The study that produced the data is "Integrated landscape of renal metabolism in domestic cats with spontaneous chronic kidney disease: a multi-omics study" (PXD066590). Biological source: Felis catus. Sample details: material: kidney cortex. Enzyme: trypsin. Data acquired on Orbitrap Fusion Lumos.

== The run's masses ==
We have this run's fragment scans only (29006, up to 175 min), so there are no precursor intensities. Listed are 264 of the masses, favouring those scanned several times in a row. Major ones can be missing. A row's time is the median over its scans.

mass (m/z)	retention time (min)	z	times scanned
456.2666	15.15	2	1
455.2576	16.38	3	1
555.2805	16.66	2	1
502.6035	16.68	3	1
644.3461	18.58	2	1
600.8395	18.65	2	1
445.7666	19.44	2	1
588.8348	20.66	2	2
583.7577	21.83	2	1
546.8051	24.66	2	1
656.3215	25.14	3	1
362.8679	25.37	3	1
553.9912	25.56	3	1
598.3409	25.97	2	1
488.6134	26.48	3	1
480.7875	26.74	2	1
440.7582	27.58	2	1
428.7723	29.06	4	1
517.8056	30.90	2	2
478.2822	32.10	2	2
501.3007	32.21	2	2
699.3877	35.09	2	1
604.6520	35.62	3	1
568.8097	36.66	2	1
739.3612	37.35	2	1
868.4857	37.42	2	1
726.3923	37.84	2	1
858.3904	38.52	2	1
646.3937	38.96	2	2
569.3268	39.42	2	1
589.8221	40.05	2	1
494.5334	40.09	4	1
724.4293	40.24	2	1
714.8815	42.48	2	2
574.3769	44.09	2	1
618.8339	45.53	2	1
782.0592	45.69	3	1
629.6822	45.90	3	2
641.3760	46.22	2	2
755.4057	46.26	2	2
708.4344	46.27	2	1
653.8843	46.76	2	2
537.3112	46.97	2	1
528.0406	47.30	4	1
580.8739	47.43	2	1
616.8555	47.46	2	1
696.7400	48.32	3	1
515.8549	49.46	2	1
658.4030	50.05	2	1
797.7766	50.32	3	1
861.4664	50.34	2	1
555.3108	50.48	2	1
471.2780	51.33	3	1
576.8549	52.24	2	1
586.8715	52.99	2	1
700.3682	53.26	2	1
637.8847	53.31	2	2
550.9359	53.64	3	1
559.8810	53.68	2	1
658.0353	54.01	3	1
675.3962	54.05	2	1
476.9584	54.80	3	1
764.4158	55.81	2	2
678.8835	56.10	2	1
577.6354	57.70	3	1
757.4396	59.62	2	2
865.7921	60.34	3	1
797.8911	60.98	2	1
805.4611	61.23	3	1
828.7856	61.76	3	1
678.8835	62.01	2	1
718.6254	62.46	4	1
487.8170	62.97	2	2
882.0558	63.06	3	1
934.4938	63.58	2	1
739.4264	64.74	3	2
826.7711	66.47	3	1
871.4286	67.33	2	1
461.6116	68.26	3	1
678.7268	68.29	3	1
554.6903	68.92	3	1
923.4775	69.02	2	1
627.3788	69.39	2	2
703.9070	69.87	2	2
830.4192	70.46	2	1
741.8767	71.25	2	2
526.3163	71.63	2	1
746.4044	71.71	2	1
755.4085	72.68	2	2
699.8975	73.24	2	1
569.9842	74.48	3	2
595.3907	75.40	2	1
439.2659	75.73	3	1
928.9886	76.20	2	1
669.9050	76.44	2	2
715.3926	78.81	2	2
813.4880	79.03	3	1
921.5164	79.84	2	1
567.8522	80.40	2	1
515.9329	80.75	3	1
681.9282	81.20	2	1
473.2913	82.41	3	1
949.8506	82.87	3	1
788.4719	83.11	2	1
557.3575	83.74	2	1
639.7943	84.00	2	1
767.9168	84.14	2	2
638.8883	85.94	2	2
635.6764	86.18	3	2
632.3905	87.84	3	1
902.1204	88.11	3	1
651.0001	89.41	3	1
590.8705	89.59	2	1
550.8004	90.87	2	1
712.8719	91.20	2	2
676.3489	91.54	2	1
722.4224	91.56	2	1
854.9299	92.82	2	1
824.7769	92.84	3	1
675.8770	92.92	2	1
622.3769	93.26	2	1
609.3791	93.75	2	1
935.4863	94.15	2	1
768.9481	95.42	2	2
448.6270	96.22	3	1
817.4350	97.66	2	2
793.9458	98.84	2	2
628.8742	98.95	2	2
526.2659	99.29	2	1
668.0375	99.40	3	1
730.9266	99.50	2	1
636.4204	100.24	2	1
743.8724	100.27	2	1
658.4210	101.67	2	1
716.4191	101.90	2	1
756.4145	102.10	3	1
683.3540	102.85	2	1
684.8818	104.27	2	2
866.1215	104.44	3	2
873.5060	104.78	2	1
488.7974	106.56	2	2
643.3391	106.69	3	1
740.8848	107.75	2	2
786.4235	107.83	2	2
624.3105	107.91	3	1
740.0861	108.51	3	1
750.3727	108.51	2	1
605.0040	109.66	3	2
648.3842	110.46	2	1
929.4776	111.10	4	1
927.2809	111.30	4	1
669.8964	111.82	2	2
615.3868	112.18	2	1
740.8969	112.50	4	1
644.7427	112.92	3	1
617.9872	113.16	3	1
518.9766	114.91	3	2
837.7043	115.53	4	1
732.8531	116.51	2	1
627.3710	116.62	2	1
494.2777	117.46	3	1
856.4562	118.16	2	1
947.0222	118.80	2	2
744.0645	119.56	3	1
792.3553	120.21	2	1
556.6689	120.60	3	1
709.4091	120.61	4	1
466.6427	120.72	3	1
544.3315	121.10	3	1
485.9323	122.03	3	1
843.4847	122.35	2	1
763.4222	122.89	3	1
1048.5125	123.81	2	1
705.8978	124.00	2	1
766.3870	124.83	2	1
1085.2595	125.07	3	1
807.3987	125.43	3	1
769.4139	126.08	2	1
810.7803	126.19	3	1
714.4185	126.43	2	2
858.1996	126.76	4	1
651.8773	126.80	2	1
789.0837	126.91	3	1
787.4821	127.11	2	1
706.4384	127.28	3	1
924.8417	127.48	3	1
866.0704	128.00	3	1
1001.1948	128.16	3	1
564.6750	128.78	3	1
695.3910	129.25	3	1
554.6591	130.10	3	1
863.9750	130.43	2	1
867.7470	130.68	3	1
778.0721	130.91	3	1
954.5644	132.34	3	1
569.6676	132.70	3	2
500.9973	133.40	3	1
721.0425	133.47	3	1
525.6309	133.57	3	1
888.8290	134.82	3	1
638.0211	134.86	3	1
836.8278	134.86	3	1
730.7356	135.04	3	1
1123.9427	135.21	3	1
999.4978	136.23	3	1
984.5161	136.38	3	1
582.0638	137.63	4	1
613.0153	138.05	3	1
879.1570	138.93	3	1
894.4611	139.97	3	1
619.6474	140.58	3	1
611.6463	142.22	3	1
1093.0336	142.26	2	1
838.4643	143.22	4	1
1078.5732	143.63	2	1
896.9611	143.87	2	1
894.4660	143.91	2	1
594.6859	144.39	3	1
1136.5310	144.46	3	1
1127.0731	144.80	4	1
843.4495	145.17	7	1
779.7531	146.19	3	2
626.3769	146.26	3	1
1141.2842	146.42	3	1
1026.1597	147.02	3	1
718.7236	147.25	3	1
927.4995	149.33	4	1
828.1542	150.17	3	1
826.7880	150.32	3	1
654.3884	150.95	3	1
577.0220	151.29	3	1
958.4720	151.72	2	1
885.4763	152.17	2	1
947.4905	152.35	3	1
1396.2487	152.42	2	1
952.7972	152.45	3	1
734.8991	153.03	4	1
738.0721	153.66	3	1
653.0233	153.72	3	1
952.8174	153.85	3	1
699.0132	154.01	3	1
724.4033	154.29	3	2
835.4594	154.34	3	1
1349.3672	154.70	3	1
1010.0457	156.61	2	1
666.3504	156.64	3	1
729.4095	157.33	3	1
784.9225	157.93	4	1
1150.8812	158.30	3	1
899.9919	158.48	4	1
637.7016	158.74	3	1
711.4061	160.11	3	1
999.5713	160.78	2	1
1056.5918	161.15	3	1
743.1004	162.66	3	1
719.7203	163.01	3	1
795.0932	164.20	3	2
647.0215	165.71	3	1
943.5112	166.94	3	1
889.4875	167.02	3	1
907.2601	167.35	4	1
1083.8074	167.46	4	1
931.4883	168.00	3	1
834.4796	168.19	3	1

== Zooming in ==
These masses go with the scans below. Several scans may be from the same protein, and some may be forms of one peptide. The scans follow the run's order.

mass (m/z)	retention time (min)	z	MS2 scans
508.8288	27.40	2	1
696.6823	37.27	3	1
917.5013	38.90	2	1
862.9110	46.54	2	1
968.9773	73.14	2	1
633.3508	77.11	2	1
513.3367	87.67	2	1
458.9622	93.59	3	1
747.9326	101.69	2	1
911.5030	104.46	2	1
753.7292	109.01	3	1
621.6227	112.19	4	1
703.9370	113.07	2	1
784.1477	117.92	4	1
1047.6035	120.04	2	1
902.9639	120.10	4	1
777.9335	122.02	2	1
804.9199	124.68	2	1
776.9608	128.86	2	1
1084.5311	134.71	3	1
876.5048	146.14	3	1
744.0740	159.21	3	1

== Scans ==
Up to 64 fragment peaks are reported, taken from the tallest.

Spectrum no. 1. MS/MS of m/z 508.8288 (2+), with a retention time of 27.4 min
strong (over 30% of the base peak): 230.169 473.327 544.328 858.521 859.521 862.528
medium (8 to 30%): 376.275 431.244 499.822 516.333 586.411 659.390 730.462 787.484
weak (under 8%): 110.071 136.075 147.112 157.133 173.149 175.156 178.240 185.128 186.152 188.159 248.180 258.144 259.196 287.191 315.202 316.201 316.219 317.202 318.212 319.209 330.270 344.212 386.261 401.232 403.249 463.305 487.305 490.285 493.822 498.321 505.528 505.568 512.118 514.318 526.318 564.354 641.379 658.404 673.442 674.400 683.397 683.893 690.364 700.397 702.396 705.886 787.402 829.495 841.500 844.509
First choice: unidentified

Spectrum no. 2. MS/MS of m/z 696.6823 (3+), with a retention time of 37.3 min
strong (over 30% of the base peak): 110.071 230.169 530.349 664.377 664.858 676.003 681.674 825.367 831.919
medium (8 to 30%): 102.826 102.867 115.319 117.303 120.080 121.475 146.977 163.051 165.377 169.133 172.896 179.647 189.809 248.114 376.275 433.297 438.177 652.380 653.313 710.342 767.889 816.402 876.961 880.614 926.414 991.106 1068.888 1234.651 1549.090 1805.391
First choice: (tmt)-YMEGDTSQQSTTPGK(tmt) (confidence 99%)
Assignments:
230.169	cleaved tag
376.275	y1
433.297	y2
530.349	y3
653.313	b3
710.342	b4
825.367	b5
926.414	b6

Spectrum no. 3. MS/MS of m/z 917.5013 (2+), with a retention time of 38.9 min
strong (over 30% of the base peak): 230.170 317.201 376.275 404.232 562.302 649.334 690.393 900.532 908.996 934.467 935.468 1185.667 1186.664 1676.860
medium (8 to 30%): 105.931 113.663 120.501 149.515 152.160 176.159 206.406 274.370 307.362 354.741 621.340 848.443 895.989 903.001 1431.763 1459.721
First choice: (tmt)-SSTGSPTSPLNAEK(tmt) (confidence 99%)
Assignments:
230.170	cleaved tag
317.201	b1
376.275	y1
404.232	b2
562.302	b4
621.340	a5
649.334	b5
690.393	y4
900.532	y6
908.996	precursor-NH3++
934.467	b8
935.468	b8 iso1
1185.667	y9
1186.664	y9 iso1

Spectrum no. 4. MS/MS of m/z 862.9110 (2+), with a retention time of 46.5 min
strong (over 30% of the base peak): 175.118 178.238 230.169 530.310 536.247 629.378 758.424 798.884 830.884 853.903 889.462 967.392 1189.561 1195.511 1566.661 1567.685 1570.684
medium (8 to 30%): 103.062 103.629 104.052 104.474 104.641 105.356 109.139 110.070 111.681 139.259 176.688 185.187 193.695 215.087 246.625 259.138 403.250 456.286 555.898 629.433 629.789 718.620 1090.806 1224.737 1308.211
First choice: (tmt)-GGSVVEMQGDEMTR (confidence 90%)
Assignments:
104.052	M immonium
175.118	y1
230.169	cleaved tag
259.138	y2-NH3
403.250	a3
530.310	b4
536.247	y4
629.378	b5
758.424	b6
853.903	precursor-H2O++
889.462	b7
967.392	y8
1189.561	b10
1195.511	y10

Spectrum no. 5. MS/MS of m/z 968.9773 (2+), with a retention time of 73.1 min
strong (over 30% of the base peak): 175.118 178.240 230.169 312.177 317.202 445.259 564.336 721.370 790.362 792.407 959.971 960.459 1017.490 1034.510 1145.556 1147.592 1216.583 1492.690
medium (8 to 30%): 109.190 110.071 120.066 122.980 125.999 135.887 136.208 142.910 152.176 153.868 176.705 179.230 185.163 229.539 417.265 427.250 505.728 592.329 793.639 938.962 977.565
First choice: (tmt)-SQFEAQNIWYEHR (confidence 99%)
Assignments:
110.071	H immonium
175.118	y1
230.169	cleaved tag
312.177	y2
317.202	b1
417.265	a2
427.250	b2-H2O
445.259	b2
564.336	a3
592.329	b3
721.370	b4
790.362	y5
792.407	b5
959.971	precursor-H2O++
960.459	precursor-NH3++
1017.490	y7
1034.510	b7
1145.556	y8
1147.592	b8
1216.583	y9
1492.690	y11

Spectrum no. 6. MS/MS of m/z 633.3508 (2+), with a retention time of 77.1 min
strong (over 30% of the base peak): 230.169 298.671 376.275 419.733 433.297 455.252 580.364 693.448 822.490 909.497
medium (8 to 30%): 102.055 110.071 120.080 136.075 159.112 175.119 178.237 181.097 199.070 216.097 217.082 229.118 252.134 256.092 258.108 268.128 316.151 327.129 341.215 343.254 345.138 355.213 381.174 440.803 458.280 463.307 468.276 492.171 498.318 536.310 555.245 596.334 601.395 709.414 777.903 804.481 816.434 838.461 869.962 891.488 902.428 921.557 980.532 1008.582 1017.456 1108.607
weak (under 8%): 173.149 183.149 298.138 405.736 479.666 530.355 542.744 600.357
First choice: AGESVELFGK(tmt) (confidence 99%)
Assignments:
102.055	E immonium
120.080	F immonium
230.169	cleaved tag
258.108	b3
298.138	int. ESV-H2O
316.151	int. ESV
327.129	b4-H2O
345.138	b4
376.275	y1
433.297	y2
555.245	b6-H2O
580.364	y3
693.448	y4
804.481	y5-H2O
822.490	y5
921.557	y6
1008.582	y7

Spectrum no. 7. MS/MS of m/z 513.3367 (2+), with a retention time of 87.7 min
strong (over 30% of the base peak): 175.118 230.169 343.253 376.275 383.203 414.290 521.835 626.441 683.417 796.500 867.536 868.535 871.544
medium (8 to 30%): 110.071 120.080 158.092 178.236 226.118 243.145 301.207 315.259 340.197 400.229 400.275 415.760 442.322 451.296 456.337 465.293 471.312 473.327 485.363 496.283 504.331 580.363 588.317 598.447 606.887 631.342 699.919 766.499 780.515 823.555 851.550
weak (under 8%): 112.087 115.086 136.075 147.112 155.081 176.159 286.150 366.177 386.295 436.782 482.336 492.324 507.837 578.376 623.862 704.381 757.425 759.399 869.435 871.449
First choice: (tmt)-LGLLPGAR (confidence 90%)
Assignments:
112.087	R-NH3 immonium
158.092	y1-NH3
175.118	y1
226.118	int. PGA
230.169	cleaved tag
286.150	y3-NH3
315.259	a1
343.253	b1
383.203	y4-NH3
400.229	y4
400.275	b2
485.363	a3
496.283	y5-NH3
504.331	precursor-H2O++
598.447	a4
626.441	b4
683.417	y7
780.515	b6
823.555	a7
851.550	b7

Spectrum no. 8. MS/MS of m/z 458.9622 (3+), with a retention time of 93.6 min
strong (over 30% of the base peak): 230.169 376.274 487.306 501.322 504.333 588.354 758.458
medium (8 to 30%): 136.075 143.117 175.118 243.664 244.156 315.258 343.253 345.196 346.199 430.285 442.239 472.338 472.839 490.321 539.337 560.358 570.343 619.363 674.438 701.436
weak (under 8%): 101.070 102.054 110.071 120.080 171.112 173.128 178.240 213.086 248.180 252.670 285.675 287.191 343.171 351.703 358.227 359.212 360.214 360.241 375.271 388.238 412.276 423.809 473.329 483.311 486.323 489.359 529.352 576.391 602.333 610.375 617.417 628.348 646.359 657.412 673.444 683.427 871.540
First choice: (tmt)-ISASLGLQK(tmt) (confidence 99%)
Assignments:
101.070	Q immonium
143.117	int. LG-CO
171.112	int. LG
230.169	cleaved tag
244.156	y2-NH3++
252.670	y2++
315.258	a1
343.253	b1
376.274	y1
412.276	b2-H2O
430.285	b2
473.329	a3
483.311	b3-H2O
486.323	y2-H2O
487.306	y2-NH3
501.322	b3
504.333	y2
560.358	a4
570.343	b4-H2O
588.354	b4
617.417	y3
657.412	y4-NH3
673.444	a5
674.438	y4
683.427	b5-H2O
701.436	b5
758.458	b6
871.540	b7

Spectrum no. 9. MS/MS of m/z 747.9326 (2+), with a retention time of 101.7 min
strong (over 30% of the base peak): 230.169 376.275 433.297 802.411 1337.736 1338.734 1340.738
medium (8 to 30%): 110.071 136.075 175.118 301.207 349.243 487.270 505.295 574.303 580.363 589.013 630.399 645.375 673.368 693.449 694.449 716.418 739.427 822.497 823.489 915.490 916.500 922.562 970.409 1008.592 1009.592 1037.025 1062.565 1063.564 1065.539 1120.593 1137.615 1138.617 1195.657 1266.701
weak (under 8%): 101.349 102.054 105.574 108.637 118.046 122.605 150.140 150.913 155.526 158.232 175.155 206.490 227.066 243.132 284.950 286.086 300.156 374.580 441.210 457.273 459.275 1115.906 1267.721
Compared with scan 6, this peptide measures about 229.16 Da heavier. The peaks in common include that scan's y1, y2, y3, y4, y5 and y7. Shifted by that mass: that scan's b3 to 487.270, b4 to 574.303.
First choice: (tmt)-AGESVELFGK(tmt) (confidence 99%)
Assignments:
102.054	E immonium
230.169	cleaved tag
301.207	b1
376.275	y1
433.297	y2
459.275	a3
487.270	b3
574.303	b4
580.363	y3
645.375	a5
673.368	b5
693.449	y4
802.411	b6
822.497	y5
915.490	b7
1008.592	y7
1062.565	b8

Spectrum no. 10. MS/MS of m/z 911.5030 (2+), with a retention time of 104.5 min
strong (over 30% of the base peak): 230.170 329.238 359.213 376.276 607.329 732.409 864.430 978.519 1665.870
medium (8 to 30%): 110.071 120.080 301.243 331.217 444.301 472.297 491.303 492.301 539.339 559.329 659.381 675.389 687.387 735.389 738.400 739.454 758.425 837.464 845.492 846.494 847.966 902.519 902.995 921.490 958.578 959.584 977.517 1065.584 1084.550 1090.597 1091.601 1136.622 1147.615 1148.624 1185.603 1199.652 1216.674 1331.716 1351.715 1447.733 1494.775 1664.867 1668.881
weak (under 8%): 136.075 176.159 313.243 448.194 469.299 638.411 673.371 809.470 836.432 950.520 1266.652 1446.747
First choice: (tmt)-VYDQELLGPSDK(tmt) (confidence 99%)
Assignments:
136.075	Y immonium
230.170	cleaved tag
301.243	a1
329.238	b1
376.276	y1
491.303	y2
492.301	b2
607.329	b3
675.389	y4
732.409	y5
735.389	b4
836.432	a5
845.492	y6
864.430	b5
902.995	precursor-NH3++
958.578	y7
959.584	y7 iso1
977.517	b6
1090.597	b7
1147.615	b8
1148.624	b8 iso1
1331.716	b10

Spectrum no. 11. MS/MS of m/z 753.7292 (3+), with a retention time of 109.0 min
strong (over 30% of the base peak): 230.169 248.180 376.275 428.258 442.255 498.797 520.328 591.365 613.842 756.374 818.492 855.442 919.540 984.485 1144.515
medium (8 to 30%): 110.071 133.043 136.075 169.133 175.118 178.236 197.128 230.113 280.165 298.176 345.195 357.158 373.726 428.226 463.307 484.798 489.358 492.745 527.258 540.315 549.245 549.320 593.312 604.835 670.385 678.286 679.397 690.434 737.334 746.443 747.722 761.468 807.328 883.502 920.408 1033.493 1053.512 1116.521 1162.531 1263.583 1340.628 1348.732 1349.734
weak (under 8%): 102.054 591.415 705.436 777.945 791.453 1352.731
First choice: (tmt)-AYEYVEC(cam)PVTGAVAGSK(tmt) (confidence 99%)
Assignments:
102.054	E immonium
133.043	C(cam) immonium
136.075	Y immonium
169.133	int. PV-CO
197.128	int. PV
230.113	int. TGA
230.169	cleaved tag
280.165	int. PVT-H2O
298.176	int. PVT
357.158	int. C(cam)PV
376.275	y1
463.307	y2
520.328	y3
591.365	y4
593.312	b3
690.434	y5
747.722	precursor-H2O+++
756.374	b4
761.468	y6
818.492	y7
855.442	b5
919.540	y8
984.485	b6
1116.521	a7
1144.515	b7
1340.628	b9

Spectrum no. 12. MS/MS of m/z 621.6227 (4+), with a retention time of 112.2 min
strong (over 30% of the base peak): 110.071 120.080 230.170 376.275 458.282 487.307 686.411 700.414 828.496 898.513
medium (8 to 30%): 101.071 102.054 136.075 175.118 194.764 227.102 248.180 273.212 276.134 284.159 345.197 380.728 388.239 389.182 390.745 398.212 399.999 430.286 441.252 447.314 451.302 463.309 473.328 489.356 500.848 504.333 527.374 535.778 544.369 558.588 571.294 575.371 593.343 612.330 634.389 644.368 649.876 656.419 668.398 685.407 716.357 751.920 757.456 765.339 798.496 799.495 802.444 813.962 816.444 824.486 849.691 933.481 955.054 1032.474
First choice: (tmt)-LALEEEQK(tmt)PELGLAQK(tmt) (confidence 90%)
Assignments:
101.071	Q immonium
102.054	E immonium
230.170	cleaved tag
376.275	y1
487.307	y2-NH3
504.333	y2
527.374	b3
575.371	y3
656.419	b4
700.414	b8++
828.496	precursor+++
898.513	b12++
955.054	b13++

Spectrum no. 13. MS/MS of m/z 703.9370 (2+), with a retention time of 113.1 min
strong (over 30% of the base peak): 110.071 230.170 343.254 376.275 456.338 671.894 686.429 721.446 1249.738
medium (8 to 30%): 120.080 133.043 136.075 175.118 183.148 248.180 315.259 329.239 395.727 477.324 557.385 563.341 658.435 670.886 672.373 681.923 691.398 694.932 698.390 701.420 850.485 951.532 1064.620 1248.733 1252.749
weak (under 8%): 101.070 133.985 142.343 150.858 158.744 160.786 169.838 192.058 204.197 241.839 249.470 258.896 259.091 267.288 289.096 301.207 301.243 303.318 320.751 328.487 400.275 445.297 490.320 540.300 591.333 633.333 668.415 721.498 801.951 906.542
First choice: (tmt)-IITEPFTK(tmt) (confidence 99%)
Assignments:
120.080	F immonium
230.170	cleaved tag
315.259	a1
343.254	b1
376.275	y1
456.338	b2
477.324	y2
557.385	b3
658.435	a4
668.415	b4-H2O
686.429	b4
694.932	precursor-H2O++
721.446	y4
850.485	y5
951.532	y6
1064.620	y7

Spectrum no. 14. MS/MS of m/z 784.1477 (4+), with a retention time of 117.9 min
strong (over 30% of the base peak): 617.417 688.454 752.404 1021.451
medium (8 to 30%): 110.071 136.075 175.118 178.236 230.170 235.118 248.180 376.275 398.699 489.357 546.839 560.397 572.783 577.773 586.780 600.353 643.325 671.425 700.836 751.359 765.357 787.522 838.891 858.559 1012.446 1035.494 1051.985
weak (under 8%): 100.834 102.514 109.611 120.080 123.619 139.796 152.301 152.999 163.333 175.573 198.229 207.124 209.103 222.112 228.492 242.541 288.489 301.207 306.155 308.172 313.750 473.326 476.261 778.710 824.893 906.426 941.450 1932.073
First choice: (tmt)-AALDC(cam)STSHLDEFYSDPHAVAGALK(tmt) (confidence 99%)
Assignments:
110.071	H immonium
120.080	F immonium
136.075	Y immonium
207.124	int. PH-CO
209.103	int. HA
230.170	cleaved tag
235.118	int. PH
301.207	b1
306.155	int. PHA
308.172	int. HAV
376.275	y1
476.261	int. PHAVA
489.357	y2
546.839	y9++
560.397	y3
577.773	b9-H2O++
586.780	b9++
600.353	b4
617.417	y4
643.325	b10++
671.425	y5-NH3
688.454	y5
700.836	b11++
765.357	b12++
787.522	y6
838.891	b13++
858.559	y7
1012.446	b16-H2O++
1021.451	b16++
1035.494	b8

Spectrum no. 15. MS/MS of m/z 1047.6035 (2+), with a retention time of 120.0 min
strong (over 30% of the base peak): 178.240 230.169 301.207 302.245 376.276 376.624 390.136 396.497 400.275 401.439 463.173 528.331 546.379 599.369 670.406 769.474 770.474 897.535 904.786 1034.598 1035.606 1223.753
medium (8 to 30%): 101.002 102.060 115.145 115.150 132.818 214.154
First choice: (tmt)-AVQAAVQYPYEVGIK(tmt) (confidence 99%)
Assignments:
230.169	cleaved tag
301.207	b1
376.276	y1
400.275	b2
528.331	b3
546.379	y3
599.369	b4
670.406	b5
769.474	b6
897.535	b7
1034.598	y7

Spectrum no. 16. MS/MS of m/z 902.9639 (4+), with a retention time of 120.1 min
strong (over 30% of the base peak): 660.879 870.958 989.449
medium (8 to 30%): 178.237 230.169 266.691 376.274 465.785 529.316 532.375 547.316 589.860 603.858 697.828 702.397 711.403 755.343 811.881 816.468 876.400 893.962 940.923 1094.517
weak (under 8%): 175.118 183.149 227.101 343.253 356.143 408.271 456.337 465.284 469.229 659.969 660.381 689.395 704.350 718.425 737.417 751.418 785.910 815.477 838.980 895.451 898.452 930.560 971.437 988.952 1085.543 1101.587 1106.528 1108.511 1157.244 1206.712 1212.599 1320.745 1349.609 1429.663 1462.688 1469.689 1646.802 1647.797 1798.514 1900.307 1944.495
First choice: (tmt)-K(tmt)LDDYLNTPLPEEIDANTC(cam)GDEDK(tmt)R (confidence 98%)
Assignments:
175.118	y1
227.101	int. PE
230.169	cleaved tag
266.691	y2++
356.143	int. PEE
408.271	b3++
465.785	b4++
469.229	int. LPEE
532.375	y2
547.316	b5++
603.858	b6++
659.969	y15+++
660.879	b7++
697.828	y10++
702.397	b8-H2O++
711.403	b8++
751.418	b9-NH3++
755.343	y11++
811.881	y12++
816.468	b10++
876.400	y13++
898.452	precursor-H2O++++
930.560	b4
940.923	y14++
989.449	y15++
1094.517	y17++
1108.511	y7
1206.712	b6
1320.745	b7

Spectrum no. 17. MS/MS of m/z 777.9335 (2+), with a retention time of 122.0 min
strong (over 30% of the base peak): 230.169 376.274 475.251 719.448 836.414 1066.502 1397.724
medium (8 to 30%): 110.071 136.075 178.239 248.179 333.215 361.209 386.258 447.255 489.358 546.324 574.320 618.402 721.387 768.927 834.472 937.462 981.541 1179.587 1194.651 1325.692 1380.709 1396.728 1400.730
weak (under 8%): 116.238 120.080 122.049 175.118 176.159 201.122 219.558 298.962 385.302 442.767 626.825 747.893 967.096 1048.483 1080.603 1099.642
First choice: (tmt)-MNVFDTELK(tmt) (confidence 99%)
Assignments:
120.080	F immonium
230.169	cleaved tag
333.215	a1
361.209	b1
376.274	y1
447.255	a2
475.251	b2
489.358	y2
546.324	a3
574.320	b3
618.402	y3
719.448	y4
721.387	b4
768.927	precursor-H2O++
834.472	y5
836.414	b5
937.462	b6
981.541	y6
1048.483	b7-H2O
1066.502	b7
1080.603	y7
1179.587	b8
1194.651	y8

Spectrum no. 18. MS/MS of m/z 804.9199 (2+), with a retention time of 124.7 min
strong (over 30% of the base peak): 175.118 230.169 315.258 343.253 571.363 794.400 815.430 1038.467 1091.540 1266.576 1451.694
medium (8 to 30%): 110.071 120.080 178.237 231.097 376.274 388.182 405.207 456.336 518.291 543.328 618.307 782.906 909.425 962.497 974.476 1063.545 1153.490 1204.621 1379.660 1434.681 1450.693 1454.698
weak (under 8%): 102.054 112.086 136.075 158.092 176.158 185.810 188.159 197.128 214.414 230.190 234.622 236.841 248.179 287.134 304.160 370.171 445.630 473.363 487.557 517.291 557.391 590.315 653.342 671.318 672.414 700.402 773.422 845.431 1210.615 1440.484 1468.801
First choice: (tmt)-IIDEDFELTER (confidence 99%)
Assignments:
102.054	E immonium
112.086	R-NH3 immonium
120.080	F immonium
158.092	y1-NH3
175.118	y1
230.169	cleaved tag
231.097	int. TE
287.134	y2-NH3
304.160	y2
315.258	a1
343.253	b1
388.182	y3-NH3
405.207	y3
456.336	b2
518.291	y4
571.363	b3
700.402	b4
794.400	y6
815.430	b5
909.425	y7
962.497	b6
1038.467	y8
1063.545	a7
1091.540	b7
1153.490	y9
1204.621	b8
1266.576	y10

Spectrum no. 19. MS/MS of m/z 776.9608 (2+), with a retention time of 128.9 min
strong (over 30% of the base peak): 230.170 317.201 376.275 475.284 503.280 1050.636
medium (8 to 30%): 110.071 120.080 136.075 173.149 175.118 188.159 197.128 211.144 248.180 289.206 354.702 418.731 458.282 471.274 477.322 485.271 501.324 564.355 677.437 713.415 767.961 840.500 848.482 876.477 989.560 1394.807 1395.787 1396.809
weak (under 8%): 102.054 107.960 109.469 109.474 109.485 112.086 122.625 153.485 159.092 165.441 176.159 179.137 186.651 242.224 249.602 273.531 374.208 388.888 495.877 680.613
First choice: (tmt)-SWPLYLSTK(tmt) (confidence 99%)
Assignments:
136.075	Y immonium
159.092	W immonium
211.144	int. PL
230.170	cleaved tag
289.206	a1
317.201	b1
374.208	int. PLY
376.275	y1
475.284	a2
477.322	y2
485.271	b2-H2O
503.280	b2
564.355	y3
677.437	y4
713.415	b4
840.500	y5
848.482	a5
876.477	b5
989.560	b6
1050.636	y7

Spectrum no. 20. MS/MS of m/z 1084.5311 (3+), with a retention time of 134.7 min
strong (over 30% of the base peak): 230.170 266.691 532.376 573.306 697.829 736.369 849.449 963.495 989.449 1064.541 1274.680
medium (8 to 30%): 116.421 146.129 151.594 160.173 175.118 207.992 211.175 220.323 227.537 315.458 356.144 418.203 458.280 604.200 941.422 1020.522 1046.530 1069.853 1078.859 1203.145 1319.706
Compared with scan 16, this peptide measures about 357.26 Da lighter. The peaks in common include that scan's y1, y2, y2++, y10++ and y15++. Moved by the same mass: that scan's b4 to 573.306 (b3 here), b6 to 849.449 (b5 here), b7 to 963.495 (b6 here).
First choice: (tmt)-LDDYLNTPLPEEIDANTC(cam)GDEDK(tmt)R (confidence 90%)
Assignments:
175.118	y1
230.170	cleaved tag
266.691	y2++
356.144	int. PEE
458.280	b2
532.376	y2
573.306	b3
697.829	y10++
736.369	b4
849.449	b5
963.495	b6
989.449	y15++
1046.530	b7-H2O
1064.541	b7
1078.859	precursor-NH3+++
1274.680	b9

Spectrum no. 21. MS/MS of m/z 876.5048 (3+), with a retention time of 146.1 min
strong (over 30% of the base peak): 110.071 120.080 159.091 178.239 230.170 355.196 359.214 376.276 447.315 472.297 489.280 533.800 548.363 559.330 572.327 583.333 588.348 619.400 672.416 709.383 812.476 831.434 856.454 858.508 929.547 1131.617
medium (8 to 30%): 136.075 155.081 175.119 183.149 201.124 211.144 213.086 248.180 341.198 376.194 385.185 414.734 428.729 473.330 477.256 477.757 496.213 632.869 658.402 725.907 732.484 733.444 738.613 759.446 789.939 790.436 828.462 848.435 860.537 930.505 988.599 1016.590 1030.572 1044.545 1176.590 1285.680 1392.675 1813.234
First choice: (tmt)-LLSDTVASDPGILQQQLATAK(tmt) (confidence 99%)
Assignments:
230.170	cleaved tag
376.276	y1
385.185	int. QQQ
447.315	y2
548.363	y3
619.400	y4
658.402	b4
732.484	y5
759.446	b5
858.508	b6
860.537	y6
929.547	b7
988.599	y7
1016.590	b8
1131.617	b9
1285.680	b11

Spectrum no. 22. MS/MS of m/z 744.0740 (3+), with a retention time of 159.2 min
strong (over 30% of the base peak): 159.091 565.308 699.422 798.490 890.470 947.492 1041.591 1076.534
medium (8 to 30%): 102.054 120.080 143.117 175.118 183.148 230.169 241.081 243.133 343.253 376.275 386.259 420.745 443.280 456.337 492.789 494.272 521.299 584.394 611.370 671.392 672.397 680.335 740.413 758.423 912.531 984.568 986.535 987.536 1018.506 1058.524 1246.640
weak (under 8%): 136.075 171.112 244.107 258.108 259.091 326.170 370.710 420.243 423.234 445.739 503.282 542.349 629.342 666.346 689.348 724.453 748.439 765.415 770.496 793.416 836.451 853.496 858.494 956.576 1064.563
First choice: (tmt)-LIQDVWGIEGPIDAAFTR (confidence 99%)
Assignments:
102.054	E immonium
120.080	F immonium
143.117	int. GI-CO
159.091	W immonium
171.112	int. GI
175.118	y1
230.169	cleaved tag
243.133	int. IE
244.107	int. WG
258.108	int. DAA
326.170	int. PID
343.253	b1
423.234	y3
445.739	y8++
456.337	b2
494.272	y4
565.308	y5
584.394	b3
680.335	y6
699.422	b4
770.496	a5
793.416	y7
798.490	b5
890.470	y8
947.492	y9
956.576	a6
984.568	b6
1041.591	b7
1058.524	y10-H2O
1076.534	y10
1246.640	y12

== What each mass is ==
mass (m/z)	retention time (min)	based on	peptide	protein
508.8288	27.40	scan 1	unlabelled	-
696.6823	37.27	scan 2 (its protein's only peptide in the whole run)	(tmt)-YMEGDTSQQSTTPGK(tmt)	SLC34A2 (rests on one peptide)
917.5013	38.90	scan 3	(tmt)-SSTGSPTSPLNAEK(tmt)	MYLK
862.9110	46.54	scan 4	(tmt)-GGSVVEMQGDEMTR	IDH1
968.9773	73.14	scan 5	(tmt)-SQFEAQNIWYEHR	IDH1
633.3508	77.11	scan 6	AGESVELFGK(tmt)	MYLK
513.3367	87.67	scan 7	(tmt)-LGLLPGAR	EHHADH
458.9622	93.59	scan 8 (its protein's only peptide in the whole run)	(tmt)-ISASLGLQK(tmt)	MAC-inhibitory protein (A0ABI7Z4G5) (rests on one peptide)
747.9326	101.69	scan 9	(tmt)-AGESVELFGK(tmt)	MYLK
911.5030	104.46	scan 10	(tmt)-VYDQELLGPSDK(tmt)	MICOS complex subunit MIC13 (A0ABI7ZTI4)
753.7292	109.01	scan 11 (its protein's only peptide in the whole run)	(tmt)-AYEYVEC(cam)PVTGAVAGSK(tmt)	HCCS (rests on one peptide)
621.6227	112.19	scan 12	(tmt)-LALEEEQK(tmt)PELGLAQK(tmt)	SLC34A1
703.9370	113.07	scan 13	(tmt)-IITEPFTK(tmt)	SLC34A1
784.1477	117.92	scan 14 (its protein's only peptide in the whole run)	(tmt)-AALDC(cam)STSHLDEFYSDPHAVAGALK(tmt)	ARHGAP17 (rests on one peptide)
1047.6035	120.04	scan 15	(tmt)-AVQAAVQYPYEVGIK(tmt)	EHHADH
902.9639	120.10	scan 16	(tmt)-K(tmt)LDDYLNTPLPEEIDANTC(cam)GDEDK(tmt)R	CLIC5
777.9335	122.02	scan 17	(tmt)-MNVFDTELK(tmt)	ATP2A2
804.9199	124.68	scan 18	(tmt)-IIDEDFELTER	MYLK
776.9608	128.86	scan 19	(tmt)-SWPLYLSTK(tmt)	IDH1
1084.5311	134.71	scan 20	(tmt)-LDDYLNTPLPEEIDANTC(cam)GDEDK(tmt)R	CLIC5
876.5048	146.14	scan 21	(tmt)-LLSDTVASDPGILQQQLATAK(tmt)	MACF1
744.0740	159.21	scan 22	(tmt)-LIQDVWGIEGPIDAAFTR	VTN

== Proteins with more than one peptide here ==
- Scans 3, 6, 9 and 18: 3 peptides of Myosin light chain kinase, smooth muscle (MYLK, A0ABI7XTJ0). These scans cover residues 1382-1391, 1681-1691 and 1903-1916 of its 2047 residues.
- Scans 4, 5 and 19: 3 peptides of Isocitrate dehydrogenase [NADP] (IDH1, A0ABI7YFB6). These scans cover residues 7-20, 204-212 and 248-260 of its 425 residues.
- Scans 7 and 15: 2 peptides of Peroxisomal bifunctional enzyme (EHHADH, A0ABI8A615). These scans cover residues 210-217 and 319-333 of its 806 residues.
- Scans 12 and 13: 2 peptides of Sodium-dependent phosphate transport protein 2A (SLC34A1, A0ABI7YBR4). These scans cover residues 78-93 and 269-276 of its 639 residues.
- Scans 16 and 20: 2 peptides of Chloride intracellular channel protein (CLIC5, A0ABI7Z8C3). These scans cover residues 333-357 of its 438 residues.